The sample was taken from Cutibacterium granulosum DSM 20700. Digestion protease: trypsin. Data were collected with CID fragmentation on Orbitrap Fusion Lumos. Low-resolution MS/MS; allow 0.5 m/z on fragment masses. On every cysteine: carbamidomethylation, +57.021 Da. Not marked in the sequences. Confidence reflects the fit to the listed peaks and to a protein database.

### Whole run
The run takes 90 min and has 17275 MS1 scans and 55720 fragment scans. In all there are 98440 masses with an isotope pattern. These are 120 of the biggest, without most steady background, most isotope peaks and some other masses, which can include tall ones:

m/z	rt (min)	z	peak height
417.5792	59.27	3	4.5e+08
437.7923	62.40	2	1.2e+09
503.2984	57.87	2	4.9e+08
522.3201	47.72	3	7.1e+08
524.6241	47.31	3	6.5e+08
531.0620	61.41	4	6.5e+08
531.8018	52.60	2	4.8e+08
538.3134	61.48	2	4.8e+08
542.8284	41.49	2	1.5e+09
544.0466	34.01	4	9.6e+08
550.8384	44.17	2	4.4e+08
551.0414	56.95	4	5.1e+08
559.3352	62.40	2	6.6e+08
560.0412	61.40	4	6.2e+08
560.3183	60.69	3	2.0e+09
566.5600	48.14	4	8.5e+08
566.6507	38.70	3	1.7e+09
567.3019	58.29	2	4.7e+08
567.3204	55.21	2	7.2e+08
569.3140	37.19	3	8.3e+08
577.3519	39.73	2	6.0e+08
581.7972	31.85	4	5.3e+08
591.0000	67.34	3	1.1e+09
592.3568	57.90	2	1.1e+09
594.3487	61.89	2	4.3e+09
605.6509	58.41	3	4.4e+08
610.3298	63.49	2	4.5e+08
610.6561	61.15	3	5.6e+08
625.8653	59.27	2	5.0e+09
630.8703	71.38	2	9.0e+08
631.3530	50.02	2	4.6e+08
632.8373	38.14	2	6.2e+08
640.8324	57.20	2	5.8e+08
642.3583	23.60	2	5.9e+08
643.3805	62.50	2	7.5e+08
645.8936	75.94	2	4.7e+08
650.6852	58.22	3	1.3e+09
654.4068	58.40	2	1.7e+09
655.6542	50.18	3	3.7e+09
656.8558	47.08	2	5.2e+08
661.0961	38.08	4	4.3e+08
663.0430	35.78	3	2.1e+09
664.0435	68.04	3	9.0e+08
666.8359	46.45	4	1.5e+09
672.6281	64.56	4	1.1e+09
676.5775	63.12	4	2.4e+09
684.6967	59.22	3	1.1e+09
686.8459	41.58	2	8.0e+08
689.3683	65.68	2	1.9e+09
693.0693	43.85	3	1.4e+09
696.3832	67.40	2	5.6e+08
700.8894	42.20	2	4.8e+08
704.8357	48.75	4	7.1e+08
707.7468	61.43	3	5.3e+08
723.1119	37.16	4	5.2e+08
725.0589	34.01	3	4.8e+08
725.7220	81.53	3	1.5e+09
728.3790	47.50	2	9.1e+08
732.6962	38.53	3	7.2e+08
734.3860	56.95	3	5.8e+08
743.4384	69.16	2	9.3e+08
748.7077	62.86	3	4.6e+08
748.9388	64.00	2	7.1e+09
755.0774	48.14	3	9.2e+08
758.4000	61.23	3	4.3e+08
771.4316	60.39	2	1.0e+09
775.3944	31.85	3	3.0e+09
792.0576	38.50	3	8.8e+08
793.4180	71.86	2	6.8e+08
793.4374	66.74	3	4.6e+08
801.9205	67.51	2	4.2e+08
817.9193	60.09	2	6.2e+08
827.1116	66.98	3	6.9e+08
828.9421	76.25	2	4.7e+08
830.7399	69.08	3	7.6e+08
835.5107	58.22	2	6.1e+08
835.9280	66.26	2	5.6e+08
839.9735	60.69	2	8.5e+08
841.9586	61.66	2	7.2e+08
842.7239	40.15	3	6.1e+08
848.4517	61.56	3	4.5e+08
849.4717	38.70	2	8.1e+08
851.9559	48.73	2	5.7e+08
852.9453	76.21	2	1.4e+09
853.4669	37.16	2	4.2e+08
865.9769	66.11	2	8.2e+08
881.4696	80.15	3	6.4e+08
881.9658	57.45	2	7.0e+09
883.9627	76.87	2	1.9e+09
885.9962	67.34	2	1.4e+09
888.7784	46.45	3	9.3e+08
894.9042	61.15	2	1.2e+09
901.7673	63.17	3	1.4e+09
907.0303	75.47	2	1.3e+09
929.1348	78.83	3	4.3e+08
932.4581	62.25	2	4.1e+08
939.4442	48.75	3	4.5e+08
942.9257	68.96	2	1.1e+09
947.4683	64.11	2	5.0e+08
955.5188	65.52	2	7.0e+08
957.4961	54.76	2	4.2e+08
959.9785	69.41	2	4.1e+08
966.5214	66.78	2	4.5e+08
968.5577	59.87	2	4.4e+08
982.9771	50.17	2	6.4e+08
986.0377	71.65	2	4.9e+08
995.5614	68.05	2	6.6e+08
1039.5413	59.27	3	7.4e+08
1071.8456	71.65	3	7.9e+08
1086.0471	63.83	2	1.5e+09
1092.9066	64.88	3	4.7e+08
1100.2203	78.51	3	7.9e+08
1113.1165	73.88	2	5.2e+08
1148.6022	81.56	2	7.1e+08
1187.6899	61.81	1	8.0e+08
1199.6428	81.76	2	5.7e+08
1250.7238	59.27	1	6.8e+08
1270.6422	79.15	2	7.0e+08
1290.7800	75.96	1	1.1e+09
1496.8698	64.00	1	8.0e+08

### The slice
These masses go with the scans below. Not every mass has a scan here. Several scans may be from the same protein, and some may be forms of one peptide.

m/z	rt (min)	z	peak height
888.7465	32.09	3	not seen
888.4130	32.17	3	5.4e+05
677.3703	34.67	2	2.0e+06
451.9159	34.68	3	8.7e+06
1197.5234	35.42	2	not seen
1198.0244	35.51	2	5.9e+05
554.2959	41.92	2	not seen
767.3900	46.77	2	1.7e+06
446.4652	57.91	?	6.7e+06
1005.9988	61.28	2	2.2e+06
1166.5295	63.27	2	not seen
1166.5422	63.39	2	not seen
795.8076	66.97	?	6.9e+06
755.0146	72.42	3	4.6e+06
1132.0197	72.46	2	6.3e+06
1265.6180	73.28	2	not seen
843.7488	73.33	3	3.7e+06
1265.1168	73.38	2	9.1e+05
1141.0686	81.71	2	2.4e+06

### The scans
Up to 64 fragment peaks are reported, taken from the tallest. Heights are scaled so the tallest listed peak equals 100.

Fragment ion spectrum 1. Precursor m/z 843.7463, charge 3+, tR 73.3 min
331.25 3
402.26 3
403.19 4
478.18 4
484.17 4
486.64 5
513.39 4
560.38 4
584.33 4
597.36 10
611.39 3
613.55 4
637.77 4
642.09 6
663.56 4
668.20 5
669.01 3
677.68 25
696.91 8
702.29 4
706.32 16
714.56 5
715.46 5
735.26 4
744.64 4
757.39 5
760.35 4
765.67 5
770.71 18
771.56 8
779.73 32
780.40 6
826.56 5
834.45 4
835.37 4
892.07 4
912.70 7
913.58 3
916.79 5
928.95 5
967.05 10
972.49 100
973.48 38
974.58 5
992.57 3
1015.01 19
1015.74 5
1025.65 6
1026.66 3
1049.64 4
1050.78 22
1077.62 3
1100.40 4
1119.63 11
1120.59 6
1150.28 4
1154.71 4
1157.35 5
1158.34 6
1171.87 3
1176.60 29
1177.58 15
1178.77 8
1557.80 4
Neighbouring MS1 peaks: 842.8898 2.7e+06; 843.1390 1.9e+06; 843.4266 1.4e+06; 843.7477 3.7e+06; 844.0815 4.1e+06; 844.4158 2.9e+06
Explained peaks: b5 = 513.39 | y9²⁺ = 560.38 | y5 = 597.36 | b12²⁺ = 642.09 | b13²⁺ = 677.68 | b14²⁺ = 706.32 | y6 = 760.35 | b15-H2O²⁺ = 770.71 | b15²⁺ = 779.73 | b9 = 912.70 | b9 isotope = 913.58 | b18²⁺ = 967.05 | y8 = 972.49 | y8 isotope = 973.48 | b10 = 1025.65 | b10 isotope = 1026.66 | y9 = 1119.63 | y9 isotope = 1120.59 | b11 = 1154.71 | y10 = 1176.60 | y10 isotope = 1177.58 | b15 = 1557.80
Candidate: RGLDAVQTALEQAGFPDYGSFMR
Probability correct: 99%
Protein: Aerotaxis receptor Aer (H641_04578, U1GFM5)

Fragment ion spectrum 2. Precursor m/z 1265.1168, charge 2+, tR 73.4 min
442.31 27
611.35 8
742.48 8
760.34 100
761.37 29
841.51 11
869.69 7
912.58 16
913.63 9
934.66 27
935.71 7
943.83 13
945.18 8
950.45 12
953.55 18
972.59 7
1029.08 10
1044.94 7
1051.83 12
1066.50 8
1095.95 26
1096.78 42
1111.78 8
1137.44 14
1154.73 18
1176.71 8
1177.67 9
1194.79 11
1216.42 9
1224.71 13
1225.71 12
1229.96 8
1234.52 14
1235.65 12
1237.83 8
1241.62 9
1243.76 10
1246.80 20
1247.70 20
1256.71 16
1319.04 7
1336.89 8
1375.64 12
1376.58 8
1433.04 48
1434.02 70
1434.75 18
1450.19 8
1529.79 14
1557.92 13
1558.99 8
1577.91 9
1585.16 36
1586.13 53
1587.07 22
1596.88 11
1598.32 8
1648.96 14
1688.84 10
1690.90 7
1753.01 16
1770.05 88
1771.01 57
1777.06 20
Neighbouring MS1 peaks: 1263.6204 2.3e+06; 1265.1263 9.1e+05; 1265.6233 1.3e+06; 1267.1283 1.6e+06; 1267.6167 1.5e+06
The same neutral mass as scan 1, at another charge and at about the same time. Recurring here: scan 1's b9, b11, b15, y6, y8 and y10.
Explained peaks: b4 = 442.31 | y6-H2O = 742.48 | y6 = 760.34 | y6 isotope = 761.37 | b8 = 841.51 | b9 = 912.58 | b9 isotope = 913.63 | y8 = 972.59 | y19²⁺ = 1044.94 | b11 = 1154.73 | y10 = 1176.71 | y12 = 1375.64 | y12 isotope = 1376.58 | b15 = 1557.92 | b15 isotope = 1558.99 | y15 = 1688.84 | b17-NH3 = 1753.01 | b17 = 1770.05 | b17 isotope = 1771.01
Candidate: RGLDAVQTALEQAGFPDYGSFMR
Probability correct: 90%
Protein: Aerotaxis receptor Aer (H641_04578, U1GFM5)

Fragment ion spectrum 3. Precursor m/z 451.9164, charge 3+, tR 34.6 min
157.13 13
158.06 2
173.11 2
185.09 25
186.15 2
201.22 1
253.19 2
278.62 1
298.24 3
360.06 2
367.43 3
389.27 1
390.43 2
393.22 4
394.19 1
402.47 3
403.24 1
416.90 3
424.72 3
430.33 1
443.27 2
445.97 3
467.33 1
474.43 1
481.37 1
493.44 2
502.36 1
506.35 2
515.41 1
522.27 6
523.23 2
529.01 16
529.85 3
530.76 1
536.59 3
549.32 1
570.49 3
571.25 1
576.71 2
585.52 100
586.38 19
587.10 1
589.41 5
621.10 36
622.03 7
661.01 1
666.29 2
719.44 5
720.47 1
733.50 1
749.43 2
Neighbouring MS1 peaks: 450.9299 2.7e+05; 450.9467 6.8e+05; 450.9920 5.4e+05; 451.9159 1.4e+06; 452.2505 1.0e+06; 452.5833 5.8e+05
Explained peaks: a2 or y1-H2O = 157.13 | b2 = 185.09 | b3 = 298.24 | b7²⁺ = 367.43 | y3 = 393.22 | y3 isotope = 394.19 | b8²⁺ = 416.90 | y7²⁺ = 424.72 | b5 = 506.35 | y4 = 522.27 | y4 isotope = 523.23 | y9²⁺ = 529.01 | y10²⁺ = 585.52 | y11²⁺ = 621.10 | y6 = 749.43
Candidate: LAIAHVQVESMR
Probability correct: 99%
Protein: Aerotaxis receptor Aer (H641_04578, U1GFM5)

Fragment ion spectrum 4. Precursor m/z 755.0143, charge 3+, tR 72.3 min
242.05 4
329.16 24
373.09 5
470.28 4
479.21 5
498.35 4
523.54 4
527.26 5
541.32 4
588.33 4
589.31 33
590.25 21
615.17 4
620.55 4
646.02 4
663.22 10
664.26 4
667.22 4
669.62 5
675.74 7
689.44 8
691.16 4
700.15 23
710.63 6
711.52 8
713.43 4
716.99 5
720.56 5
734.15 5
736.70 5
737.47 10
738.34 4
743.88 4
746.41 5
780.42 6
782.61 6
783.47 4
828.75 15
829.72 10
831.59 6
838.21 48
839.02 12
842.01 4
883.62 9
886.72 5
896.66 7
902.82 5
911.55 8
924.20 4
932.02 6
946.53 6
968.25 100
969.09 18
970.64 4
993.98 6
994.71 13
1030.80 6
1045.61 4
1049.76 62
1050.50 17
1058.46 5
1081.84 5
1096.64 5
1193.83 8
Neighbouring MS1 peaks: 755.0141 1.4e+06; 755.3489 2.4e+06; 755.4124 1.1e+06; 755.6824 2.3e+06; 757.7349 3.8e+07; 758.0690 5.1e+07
Explained peaks: y2 = 329.16 | b9²⁺ = 527.26 | y4 = 589.31 | b17³⁺ = 700.15 | b14-H2O²⁺ = 828.75 | b14²⁺ = 838.21 | b16²⁺ = 968.25 | b17²⁺ = 1049.76 | y8 = 1096.64
Candidate: DSFLEHRPANWSSFPYYF
Probability correct: 99%
Protein: 1,4-dihydroxy-2-naphthoyl-CoA synthase (menB, A0A9X5R1A5)

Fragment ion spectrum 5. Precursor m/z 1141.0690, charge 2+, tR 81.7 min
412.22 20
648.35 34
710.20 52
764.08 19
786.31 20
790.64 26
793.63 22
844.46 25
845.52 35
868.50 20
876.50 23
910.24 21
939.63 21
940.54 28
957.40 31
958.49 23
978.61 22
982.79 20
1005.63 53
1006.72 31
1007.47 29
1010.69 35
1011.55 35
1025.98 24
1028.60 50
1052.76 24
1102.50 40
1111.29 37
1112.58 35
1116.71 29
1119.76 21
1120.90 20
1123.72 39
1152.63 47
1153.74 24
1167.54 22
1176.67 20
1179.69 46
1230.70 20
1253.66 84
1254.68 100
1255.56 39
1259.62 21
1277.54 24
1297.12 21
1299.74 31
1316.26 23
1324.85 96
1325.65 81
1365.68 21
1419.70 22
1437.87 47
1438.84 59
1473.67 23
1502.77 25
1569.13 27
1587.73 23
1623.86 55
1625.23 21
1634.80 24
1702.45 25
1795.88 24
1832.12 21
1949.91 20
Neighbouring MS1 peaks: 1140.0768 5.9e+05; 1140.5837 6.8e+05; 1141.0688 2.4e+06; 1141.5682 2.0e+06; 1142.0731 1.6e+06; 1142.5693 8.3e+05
Explained peaks: y6 = 648.35 | b8 = 844.46 | y8 = 876.50 | b9-H2O = 939.63 | b9 = 957.40 | b9 isotope = 958.49 | y9 = 1005.63 | y9 isotope = 1006.72 | b10-H2O or y18-H2O²⁺ = 1010.69 | b10 = 1028.60 | y10 = 1152.63 | y10 isotope = 1153.74 | y11 = 1253.66 | y12 = 1324.85 | y12 isotope = 1325.65 | y13-H2O = 1419.70 | y13 = 1437.87 | b14-H2O = 1502.77 | y14 = 1623.86
Candidate: AGDVVDTWLATFEDLSDLSVK
Probability correct: 90%
Protein: Aerotaxis receptor Aer (H641_04578, U1GFM5)

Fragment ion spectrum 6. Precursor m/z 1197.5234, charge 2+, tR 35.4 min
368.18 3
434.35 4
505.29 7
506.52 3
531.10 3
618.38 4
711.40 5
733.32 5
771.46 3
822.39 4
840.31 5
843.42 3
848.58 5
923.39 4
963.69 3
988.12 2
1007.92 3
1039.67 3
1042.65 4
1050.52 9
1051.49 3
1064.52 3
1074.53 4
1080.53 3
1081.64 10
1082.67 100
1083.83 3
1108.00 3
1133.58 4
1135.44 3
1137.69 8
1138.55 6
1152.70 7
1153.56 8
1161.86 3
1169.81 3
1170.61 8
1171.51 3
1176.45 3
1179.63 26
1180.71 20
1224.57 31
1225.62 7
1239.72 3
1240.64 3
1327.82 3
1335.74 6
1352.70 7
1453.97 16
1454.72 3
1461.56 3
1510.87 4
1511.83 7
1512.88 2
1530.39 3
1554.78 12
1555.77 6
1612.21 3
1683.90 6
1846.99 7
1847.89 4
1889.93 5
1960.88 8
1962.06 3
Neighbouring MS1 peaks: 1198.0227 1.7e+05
Explained peaks: y4 = 434.35 | y5 = 505.29 | y6 = 618.38 | b7 = 711.40 | y7 = 733.32 | b8-H2O = 822.39 | b8 = 840.31 | y8 = 848.58 | b9-H2O = 923.39 | y9 = 963.69 | y18²⁺ = 988.12 | b10 = 1042.65 | y10 = 1050.52 | y10 isotope = 1051.49 | y21²⁺ = 1133.58 | y11 = 1137.69 | y11 isotope = 1138.55 | b11-H2O = 1152.70 | b11-NH3 = 1153.56 | b11 = 1170.61 | b11 isotope = 1171.51 | y12 = 1224.57 | y12 isotope = 1225.62 | b12-H2O = 1239.72 | b12-NH3 = 1240.64 | y13-NH3 = 1335.74 | y13 = 1352.70 | y14 = 1453.97 | y15 = 1554.78 | y15 isotope = 1555.77 | y16 = 1683.90 | y17 = 1846.99 | y17 isotope = 1847.89 | b18 = 1889.93 | b19 = 1960.88 | b19 isotope = 1962.06
Candidate: GAAGYQYETTQSSSDDDLATSAR
Probability correct: 99%
Protein: 1,4-dihydroxy-2-naphthoyl-CoA synthase (menB, A0A9X5R1A5)

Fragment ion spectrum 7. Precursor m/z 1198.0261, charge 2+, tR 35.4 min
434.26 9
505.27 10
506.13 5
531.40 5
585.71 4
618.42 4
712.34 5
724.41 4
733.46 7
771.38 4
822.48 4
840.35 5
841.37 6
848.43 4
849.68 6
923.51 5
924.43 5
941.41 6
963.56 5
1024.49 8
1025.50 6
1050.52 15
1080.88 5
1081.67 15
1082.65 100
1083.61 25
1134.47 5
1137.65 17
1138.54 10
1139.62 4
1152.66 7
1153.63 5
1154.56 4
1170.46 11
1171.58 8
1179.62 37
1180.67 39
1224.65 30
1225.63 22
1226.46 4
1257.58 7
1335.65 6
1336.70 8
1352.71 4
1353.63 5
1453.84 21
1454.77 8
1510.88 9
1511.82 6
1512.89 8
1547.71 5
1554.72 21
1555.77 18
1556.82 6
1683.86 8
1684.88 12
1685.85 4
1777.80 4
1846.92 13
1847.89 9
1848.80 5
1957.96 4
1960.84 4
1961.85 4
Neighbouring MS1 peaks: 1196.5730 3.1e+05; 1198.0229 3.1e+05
Explained peaks: y4 = 434.26 | y5 = 505.27 | b6-NH3 = 531.40 | y6 = 618.42 | y7 = 733.46 | b8-H2O = 822.48 | b8 = 840.35 | y8 = 848.43 | b9-H2O = 923.51 | b9 = 941.41 | y9 = 963.56 | b10-H2O = 1024.49 | y10 = 1050.52 | y11 = 1137.65 | y11 isotope = 1138.54 | b11-H2O = 1152.66 | b11 = 1170.46 | b11 isotope = 1171.58 | y12 = 1224.65 | y12 isotope = 1225.63 | b12 = 1257.58 | y13-NH3 = 1335.65 | y13 = 1352.71 | y14 = 1453.84 | y14 isotope = 1454.77 | y15 = 1554.72 | y15 isotope = 1555.77 | y16 = 1683.86 | y17 = 1846.92 | y17 isotope = 1847.89 | y18-NH3 = 1957.96 | b19 = 1960.84 | b19 isotope = 1961.85
Candidate: GAAGYQYETTQSSSDDDLATSAR via the M+1 peak
Probability correct: 98%
Protein: 1,4-dihydroxy-2-naphthoyl-CoA synthase (menB, A0A9X5R1A5)

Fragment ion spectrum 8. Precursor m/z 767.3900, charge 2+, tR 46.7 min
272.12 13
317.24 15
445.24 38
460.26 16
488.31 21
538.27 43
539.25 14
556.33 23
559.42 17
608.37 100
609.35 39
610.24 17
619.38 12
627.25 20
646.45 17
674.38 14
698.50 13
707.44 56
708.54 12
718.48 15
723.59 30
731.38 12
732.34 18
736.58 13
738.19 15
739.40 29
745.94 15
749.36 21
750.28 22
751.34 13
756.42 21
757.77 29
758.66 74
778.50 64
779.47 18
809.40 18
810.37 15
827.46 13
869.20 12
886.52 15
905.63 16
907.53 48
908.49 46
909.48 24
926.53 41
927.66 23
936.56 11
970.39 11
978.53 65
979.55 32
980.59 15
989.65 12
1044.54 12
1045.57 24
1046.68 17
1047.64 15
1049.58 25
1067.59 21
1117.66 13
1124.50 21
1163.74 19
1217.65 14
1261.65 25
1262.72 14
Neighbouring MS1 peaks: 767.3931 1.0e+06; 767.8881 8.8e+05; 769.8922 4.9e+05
Explained peaks: y3 = 317.24 | y4 = 445.24 | b5-H2O = 538.27 | b5 = 556.33 | y5 = 608.37 | y5 isotope = 609.35 | b6 = 627.25 | y12²⁺ = 646.45 | y6 = 707.44 | y6 isotope = 708.54 | b7-NH3 = 739.40 | b7 = 756.42 | precursor-H2O²⁺ = 758.66 | y7 = 778.50 | y7 isotope = 779.47 | b8-H2O = 809.40 | b8 = 827.46 | y8 = 907.53 | b9 = 926.53 | b9 isotope = 927.66 | y9 = 978.53 | y9 isotope = 979.55 | y10 = 1049.58 | y11 = 1163.74 | b11 = 1217.65
Candidate: ELQNAAEAVYQAAR
Probability correct: 99%
Protein: Aerotaxis receptor Aer (H641_04578, U1GFM5)

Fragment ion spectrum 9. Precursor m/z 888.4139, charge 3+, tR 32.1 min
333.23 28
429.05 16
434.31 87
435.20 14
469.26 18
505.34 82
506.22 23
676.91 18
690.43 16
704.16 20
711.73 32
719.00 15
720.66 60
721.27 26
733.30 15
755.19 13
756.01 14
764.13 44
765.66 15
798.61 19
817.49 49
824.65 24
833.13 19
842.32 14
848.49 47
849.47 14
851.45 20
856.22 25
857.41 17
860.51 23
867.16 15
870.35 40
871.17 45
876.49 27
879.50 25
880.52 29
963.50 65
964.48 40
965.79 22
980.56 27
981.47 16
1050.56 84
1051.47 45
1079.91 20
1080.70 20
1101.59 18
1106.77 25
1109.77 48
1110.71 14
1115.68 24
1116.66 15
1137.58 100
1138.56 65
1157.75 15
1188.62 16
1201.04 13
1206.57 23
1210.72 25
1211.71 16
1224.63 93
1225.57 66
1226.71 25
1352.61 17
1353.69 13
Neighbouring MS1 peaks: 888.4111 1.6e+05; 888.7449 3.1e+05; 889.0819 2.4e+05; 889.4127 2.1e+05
Against scan 6, this peptide measures about 269.19 Da heavier. The peaks in common include scan 6's y5, y7, y8, y9, y10, y11, y12 and y13. Moved by the same mass: scan 6's b7 to 980.56 (b9 here).
Explained peaks: y3 = 333.23 | y4 = 434.31 | y4 isotope = 435.20 | b5 = 469.26 | y5 = 505.34 | y5 isotope = 506.22 | y13²⁺ = 676.91 | b13²⁺ = 720.66 | y7 = 733.30 | b14²⁺ = 764.13 | b15-H2O²⁺ = 798.61 | b8 = 817.49 | y8 = 848.49 | y8 isotope = 849.47 | y9 = 963.50 | y9 isotope = 964.48 | b9 = 980.56 | b9 isotope = 981.47 | y10 = 1050.56 | y10 isotope = 1051.47 | b20²⁺ = 1079.91 | b21-H2O²⁺ = 1106.77 | b21²⁺ = 1115.68 | y11 = 1137.58 | y11 isotope = 1138.56 | y23-H2O²⁺ = 1188.62 | y12-H2O = 1206.57 | b11 = 1210.72 | b11 isotope = 1211.71 | y12 = 1224.63 | y12 isotope = 1225.57 | y13 = 1352.61 | y13 isotope = 1353.69
Candidate: IRGAAGYQYETTQSSSDDDLATSAR
Probability correct: 99%
Protein: 1,4-dihydroxy-2-naphthoyl-CoA synthase (menB, A0A9X5R1A5)

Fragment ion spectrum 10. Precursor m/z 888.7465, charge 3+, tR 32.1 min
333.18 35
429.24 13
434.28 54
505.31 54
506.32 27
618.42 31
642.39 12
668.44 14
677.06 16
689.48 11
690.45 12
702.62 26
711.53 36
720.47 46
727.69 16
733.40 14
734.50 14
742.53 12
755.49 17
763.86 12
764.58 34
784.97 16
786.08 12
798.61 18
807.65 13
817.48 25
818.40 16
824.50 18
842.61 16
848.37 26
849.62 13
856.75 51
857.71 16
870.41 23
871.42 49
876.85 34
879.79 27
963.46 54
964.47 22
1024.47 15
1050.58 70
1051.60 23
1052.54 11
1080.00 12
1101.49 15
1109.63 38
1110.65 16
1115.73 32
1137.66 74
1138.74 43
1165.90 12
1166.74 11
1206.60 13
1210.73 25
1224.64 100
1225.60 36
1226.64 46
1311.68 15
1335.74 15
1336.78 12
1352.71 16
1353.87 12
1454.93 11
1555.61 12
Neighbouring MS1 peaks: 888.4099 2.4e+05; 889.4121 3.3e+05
Explained peaks: y3 = 333.18 | y4 = 434.28 | y5 = 505.31 | y6 = 618.42 | y13²⁺ = 677.06 | b7 = 689.48 | b13-H2O²⁺ = 711.53 | b13²⁺ = 720.47 | y14²⁺ = 727.69 | y7 = 733.40 | b14²⁺ = 763.86 | b15-H2O²⁺ = 798.61 | b15²⁺ = 807.65 | b8 = 817.48 | b8 isotope = 818.40 | y16²⁺ = 842.61 | y8 = 848.37 | y9 = 963.46 | y9 isotope = 964.47 | y10 = 1050.58 | y10 isotope = 1051.60 | b20²⁺ = 1080.00 | b10 = 1109.63 | b10 isotope = 1110.65 | b21²⁺ = 1115.73 | y11 = 1137.66 | y11 isotope = 1138.74 | y12-H2O = 1206.60 | b11 = 1210.73 | y12 = 1224.64 | y12 isotope = 1225.60 | b12 = 1311.68 | y13 = 1352.71 | y13 isotope = 1353.87
Candidate: IRGAAGYQYETTQSSSDDDLATSAR via the M+1 peak
Probability correct: 99%
Protein: 1,4-dihydroxy-2-naphthoyl-CoA synthase (menB, A0A9X5R1A5)

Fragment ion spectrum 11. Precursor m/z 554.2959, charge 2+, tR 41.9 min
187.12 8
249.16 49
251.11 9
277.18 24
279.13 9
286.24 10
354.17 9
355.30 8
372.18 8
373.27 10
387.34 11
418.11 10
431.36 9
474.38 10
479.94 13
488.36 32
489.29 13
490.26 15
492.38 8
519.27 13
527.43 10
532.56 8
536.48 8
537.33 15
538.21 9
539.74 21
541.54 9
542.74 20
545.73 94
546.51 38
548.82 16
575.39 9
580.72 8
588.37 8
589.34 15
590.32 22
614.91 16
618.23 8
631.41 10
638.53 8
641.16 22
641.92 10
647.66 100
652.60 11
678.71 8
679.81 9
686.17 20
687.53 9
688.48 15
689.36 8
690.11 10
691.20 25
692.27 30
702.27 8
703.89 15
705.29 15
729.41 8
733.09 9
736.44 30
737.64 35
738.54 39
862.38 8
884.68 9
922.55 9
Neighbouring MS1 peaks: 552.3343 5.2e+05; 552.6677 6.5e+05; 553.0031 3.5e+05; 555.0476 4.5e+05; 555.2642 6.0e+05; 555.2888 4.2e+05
Explained peaks: b4-H2O = 354.17 | b4 = 372.18 | y4 = 490.26 | b5 = 519.27 | precursor-H2O²⁺ = 545.73 | y5 = 589.34 | b6 = 618.23 | y6 = 736.44 | y8 = 922.55
Candidate: ANSVFVDISR
Probability correct: 85%
Protein: Aerotaxis receptor Aer (H641_04578, U1GFM5)

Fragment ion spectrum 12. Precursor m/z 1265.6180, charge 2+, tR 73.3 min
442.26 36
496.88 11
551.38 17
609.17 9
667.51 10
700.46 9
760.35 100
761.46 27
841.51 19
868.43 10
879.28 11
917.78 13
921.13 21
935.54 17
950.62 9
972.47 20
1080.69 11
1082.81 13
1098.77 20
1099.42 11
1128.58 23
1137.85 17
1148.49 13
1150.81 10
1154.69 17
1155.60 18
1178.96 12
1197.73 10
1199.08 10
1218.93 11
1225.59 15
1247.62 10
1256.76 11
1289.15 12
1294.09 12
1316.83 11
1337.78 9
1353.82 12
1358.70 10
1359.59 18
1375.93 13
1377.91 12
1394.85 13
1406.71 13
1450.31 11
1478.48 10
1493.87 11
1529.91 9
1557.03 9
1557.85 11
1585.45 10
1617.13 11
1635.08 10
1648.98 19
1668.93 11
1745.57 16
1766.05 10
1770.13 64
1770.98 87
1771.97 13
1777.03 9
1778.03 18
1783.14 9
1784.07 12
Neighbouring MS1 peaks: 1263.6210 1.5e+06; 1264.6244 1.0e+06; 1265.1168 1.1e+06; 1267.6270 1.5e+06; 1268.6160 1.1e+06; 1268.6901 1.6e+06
Explained peaks: b4 = 442.26 | y6 = 760.35 | y6 isotope = 761.46 | b8 = 841.51 | y8 = 972.47 | b11 = 1154.69 | y11 = 1247.62 | b13 = 1353.82 | b15 = 1557.85 | b17 = 1770.13 | b17 isotope = 1770.98
Candidate: RGLDAVQTALEQAGFPDYGSFMR via the M+1 peak
Probability correct: 90%
Protein: Aerotaxis receptor Aer (H641_04578, U1GFM5)

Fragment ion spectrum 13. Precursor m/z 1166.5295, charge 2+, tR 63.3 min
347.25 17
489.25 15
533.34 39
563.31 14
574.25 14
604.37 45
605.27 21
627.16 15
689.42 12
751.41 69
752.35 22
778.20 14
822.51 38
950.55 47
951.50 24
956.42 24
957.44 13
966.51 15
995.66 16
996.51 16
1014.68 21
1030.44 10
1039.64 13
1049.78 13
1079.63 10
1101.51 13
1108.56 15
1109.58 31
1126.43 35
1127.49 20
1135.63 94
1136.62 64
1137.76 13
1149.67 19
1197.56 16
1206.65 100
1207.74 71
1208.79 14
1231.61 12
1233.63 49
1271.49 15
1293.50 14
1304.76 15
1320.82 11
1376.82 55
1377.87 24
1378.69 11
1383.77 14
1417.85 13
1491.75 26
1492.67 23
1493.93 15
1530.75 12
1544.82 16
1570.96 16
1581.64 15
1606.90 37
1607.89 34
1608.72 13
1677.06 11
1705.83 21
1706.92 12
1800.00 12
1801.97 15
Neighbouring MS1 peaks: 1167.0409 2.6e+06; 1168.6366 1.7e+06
Explained peaks: y3 = 347.25 | y5 = 533.34 | y6 = 604.37 | y6 isotope = 605.27 | y7 = 751.41 | y7 isotope = 752.35 | y8 = 822.51 | y9 = 950.55 | y9 isotope = 951.50 | b8 = 956.42 | b8 isotope = 957.44 | y20²⁺ = 1049.78 | b10-H2O = 1108.56 | b10-NH3 = 1109.58 | b10 = 1126.43 | b10 isotope = 1127.49 | y11 = 1135.63 | y11 isotope = 1136.62 | b11 = 1197.56 | y12 = 1206.65 | y12 isotope = 1207.74 | y14 = 1376.82 | y14 isotope = 1377.87 | y15 = 1491.75 | b15 = 1581.64 | y16 = 1606.90 | y16 isotope = 1607.89 | y17 = 1705.83 | y17 isotope = 1706.92 | b17 = 1800.00
Candidate: YAFNMVDDGIAGQQAFAGEATR
Probability correct: 90%
Protein: 1,4-dihydroxy-2-naphthoyl-CoA synthase (menB, A0A9X5R1A5)

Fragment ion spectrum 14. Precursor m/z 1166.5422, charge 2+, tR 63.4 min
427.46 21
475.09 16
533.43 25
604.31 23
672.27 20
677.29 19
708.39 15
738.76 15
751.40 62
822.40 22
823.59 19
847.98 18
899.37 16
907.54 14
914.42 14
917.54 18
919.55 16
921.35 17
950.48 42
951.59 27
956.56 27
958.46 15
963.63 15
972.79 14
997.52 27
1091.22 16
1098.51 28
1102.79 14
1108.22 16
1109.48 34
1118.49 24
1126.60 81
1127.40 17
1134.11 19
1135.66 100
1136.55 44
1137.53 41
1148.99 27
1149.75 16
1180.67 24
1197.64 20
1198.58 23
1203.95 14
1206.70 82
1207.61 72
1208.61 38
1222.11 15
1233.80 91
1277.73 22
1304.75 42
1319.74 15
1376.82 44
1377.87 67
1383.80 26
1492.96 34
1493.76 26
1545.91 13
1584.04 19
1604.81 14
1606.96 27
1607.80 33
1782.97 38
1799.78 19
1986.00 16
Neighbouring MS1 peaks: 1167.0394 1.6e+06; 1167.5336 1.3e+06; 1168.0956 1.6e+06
The same precursor as scan 13 and at about the same time. Shared peaks include scan 13's y6, y7, y8, y9, y11, y12, y14 and y16.
Explained peaks: y5 = 533.43 | y6 = 604.31 | b6-H2O = 708.39 | y7 = 751.40 | y8 = 822.40 | y9 = 950.48 | y9 isotope = 951.59 | b8 = 956.56 | a10 = 1098.51 | b10-NH3 = 1109.48 | b10 = 1126.60 | y11 = 1135.66 | y11 isotope = 1136.55 | b11-NH3 = 1180.67 | b11 = 1197.64 | y12 = 1206.70 | y12 isotope = 1207.61 | y13 = 1319.74 | y14 = 1376.82 | y16 = 1606.96 | y16 isotope = 1607.80 | b17 = 1799.78 | b19 = 1986.00
Candidate: YAFNMVDDGIAGQQAFAGEATR
Probability correct: 99%
Protein: 1,4-dihydroxy-2-naphthoyl-CoA synthase (menB, A0A9X5R1A5)

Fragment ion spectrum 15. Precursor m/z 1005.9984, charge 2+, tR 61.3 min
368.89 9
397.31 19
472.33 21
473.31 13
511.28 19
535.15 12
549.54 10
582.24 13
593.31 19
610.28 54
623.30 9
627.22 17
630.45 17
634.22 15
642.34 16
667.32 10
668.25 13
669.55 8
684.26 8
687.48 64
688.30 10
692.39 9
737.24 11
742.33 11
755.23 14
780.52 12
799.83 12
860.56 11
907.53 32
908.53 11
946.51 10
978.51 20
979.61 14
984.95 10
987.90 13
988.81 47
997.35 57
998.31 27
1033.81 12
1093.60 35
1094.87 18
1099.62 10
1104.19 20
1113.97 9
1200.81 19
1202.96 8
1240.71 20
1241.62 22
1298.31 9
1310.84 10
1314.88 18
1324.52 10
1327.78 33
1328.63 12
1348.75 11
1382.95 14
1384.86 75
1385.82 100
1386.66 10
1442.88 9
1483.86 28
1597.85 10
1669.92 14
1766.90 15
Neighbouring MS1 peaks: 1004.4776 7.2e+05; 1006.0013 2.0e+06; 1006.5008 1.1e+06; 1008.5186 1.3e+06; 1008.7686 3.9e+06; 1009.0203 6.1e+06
Explained peaks: b4-NH3 = 397.31 | y4 = 472.33 | b5-NH3 = 511.28 | b6-NH3 = 610.28 | b6 = 627.22 | y6 = 630.45 | b7-NH3 = 667.32 | b7 = 684.26 | y7 = 687.48 | y7 isotope = 688.30 | y15²⁺ = 742.33 | y9 = 907.53 | y9 isotope = 908.53 | y10 = 978.51 | y10 isotope = 979.61 | precursor-H2O²⁺ = 997.35 | y11 = 1093.60 | y12 = 1240.71 | b13 = 1324.52 | y13 = 1327.78 | y13 isotope = 1328.63 | y14 = 1384.86 | y15 = 1483.86 | y16 = 1597.85 | y18-NH3 = 1766.90
Candidate: QVDANVGSFDAGYGSALLAR
Probability correct: 99%
Protein: 1,4-dihydroxy-2-naphthoyl-CoA synthase (menB, A0A9X5R1A5)

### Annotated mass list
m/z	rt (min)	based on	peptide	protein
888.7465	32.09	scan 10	IRGAAGYQYETTQSSSDDDLATSAR via the M+1 peak	menB
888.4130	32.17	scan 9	IRGAAGYQYETTQSSSDDDLATSAR	menB
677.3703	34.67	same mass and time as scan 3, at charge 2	LAIAHVQVESMR	Aerotaxis receptor Aer (U1GFM5)
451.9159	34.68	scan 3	LAIAHVQVESMR	Aerotaxis receptor Aer (U1GFM5)
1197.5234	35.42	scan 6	GAAGYQYETTQSSSDDDLATSAR	menB
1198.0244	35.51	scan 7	GAAGYQYETTQSSSDDDLATSAR via the M+1 peak	menB
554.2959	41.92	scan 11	ANSVFVDISR	Aerotaxis receptor Aer (U1GFM5)
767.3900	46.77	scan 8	ELQNAAEAVYQAAR	Aerotaxis receptor Aer (U1GFM5)
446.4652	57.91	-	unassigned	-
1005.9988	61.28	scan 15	QVDANVGSFDAGYGSALLAR	menB
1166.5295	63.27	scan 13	YAFNMVDDGIAGQQAFAGEATR	menB
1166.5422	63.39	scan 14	YAFNMVDDGIAGQQAFAGEATR	menB
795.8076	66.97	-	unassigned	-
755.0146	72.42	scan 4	DSFLEHRPANWSSFPYYF	menB
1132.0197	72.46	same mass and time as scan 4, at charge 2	DSFLEHRPANWSSFPYYF	menB
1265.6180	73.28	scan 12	RGLDAVQTALEQAGFPDYGSFMR via the M+1 peak	Aerotaxis receptor Aer (U1GFM5)
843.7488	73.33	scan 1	RGLDAVQTALEQAGFPDYGSFMR	Aerotaxis receptor Aer (U1GFM5)
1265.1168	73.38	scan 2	RGLDAVQTALEQAGFPDYGSFMR	Aerotaxis receptor Aer (U1GFM5)
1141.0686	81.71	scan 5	AGDVVDTWLATFEDLSDLSVK	Aerotaxis receptor Aer (U1GFM5)

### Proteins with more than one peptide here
- Scans 1, 2, 3, 5, 8, 11 and 12: 5 peptides of Aerotaxis receptor Aer (H641_04578, U1GFM5). These scans cover residues 32-41, 116-129, 148-170, 206-226 and 301-312 of its 452 residues.
- Scans 4, 6, 7, 9, 10, 13, 14 and 15: 5 peptides of 1,4-dihydroxy-2-naphthoyl-CoA synthase (menB, A0A9X5R1A5). These scans cover residues 85-109, 170-189, 250-271 and 284-301 of its 301 residues.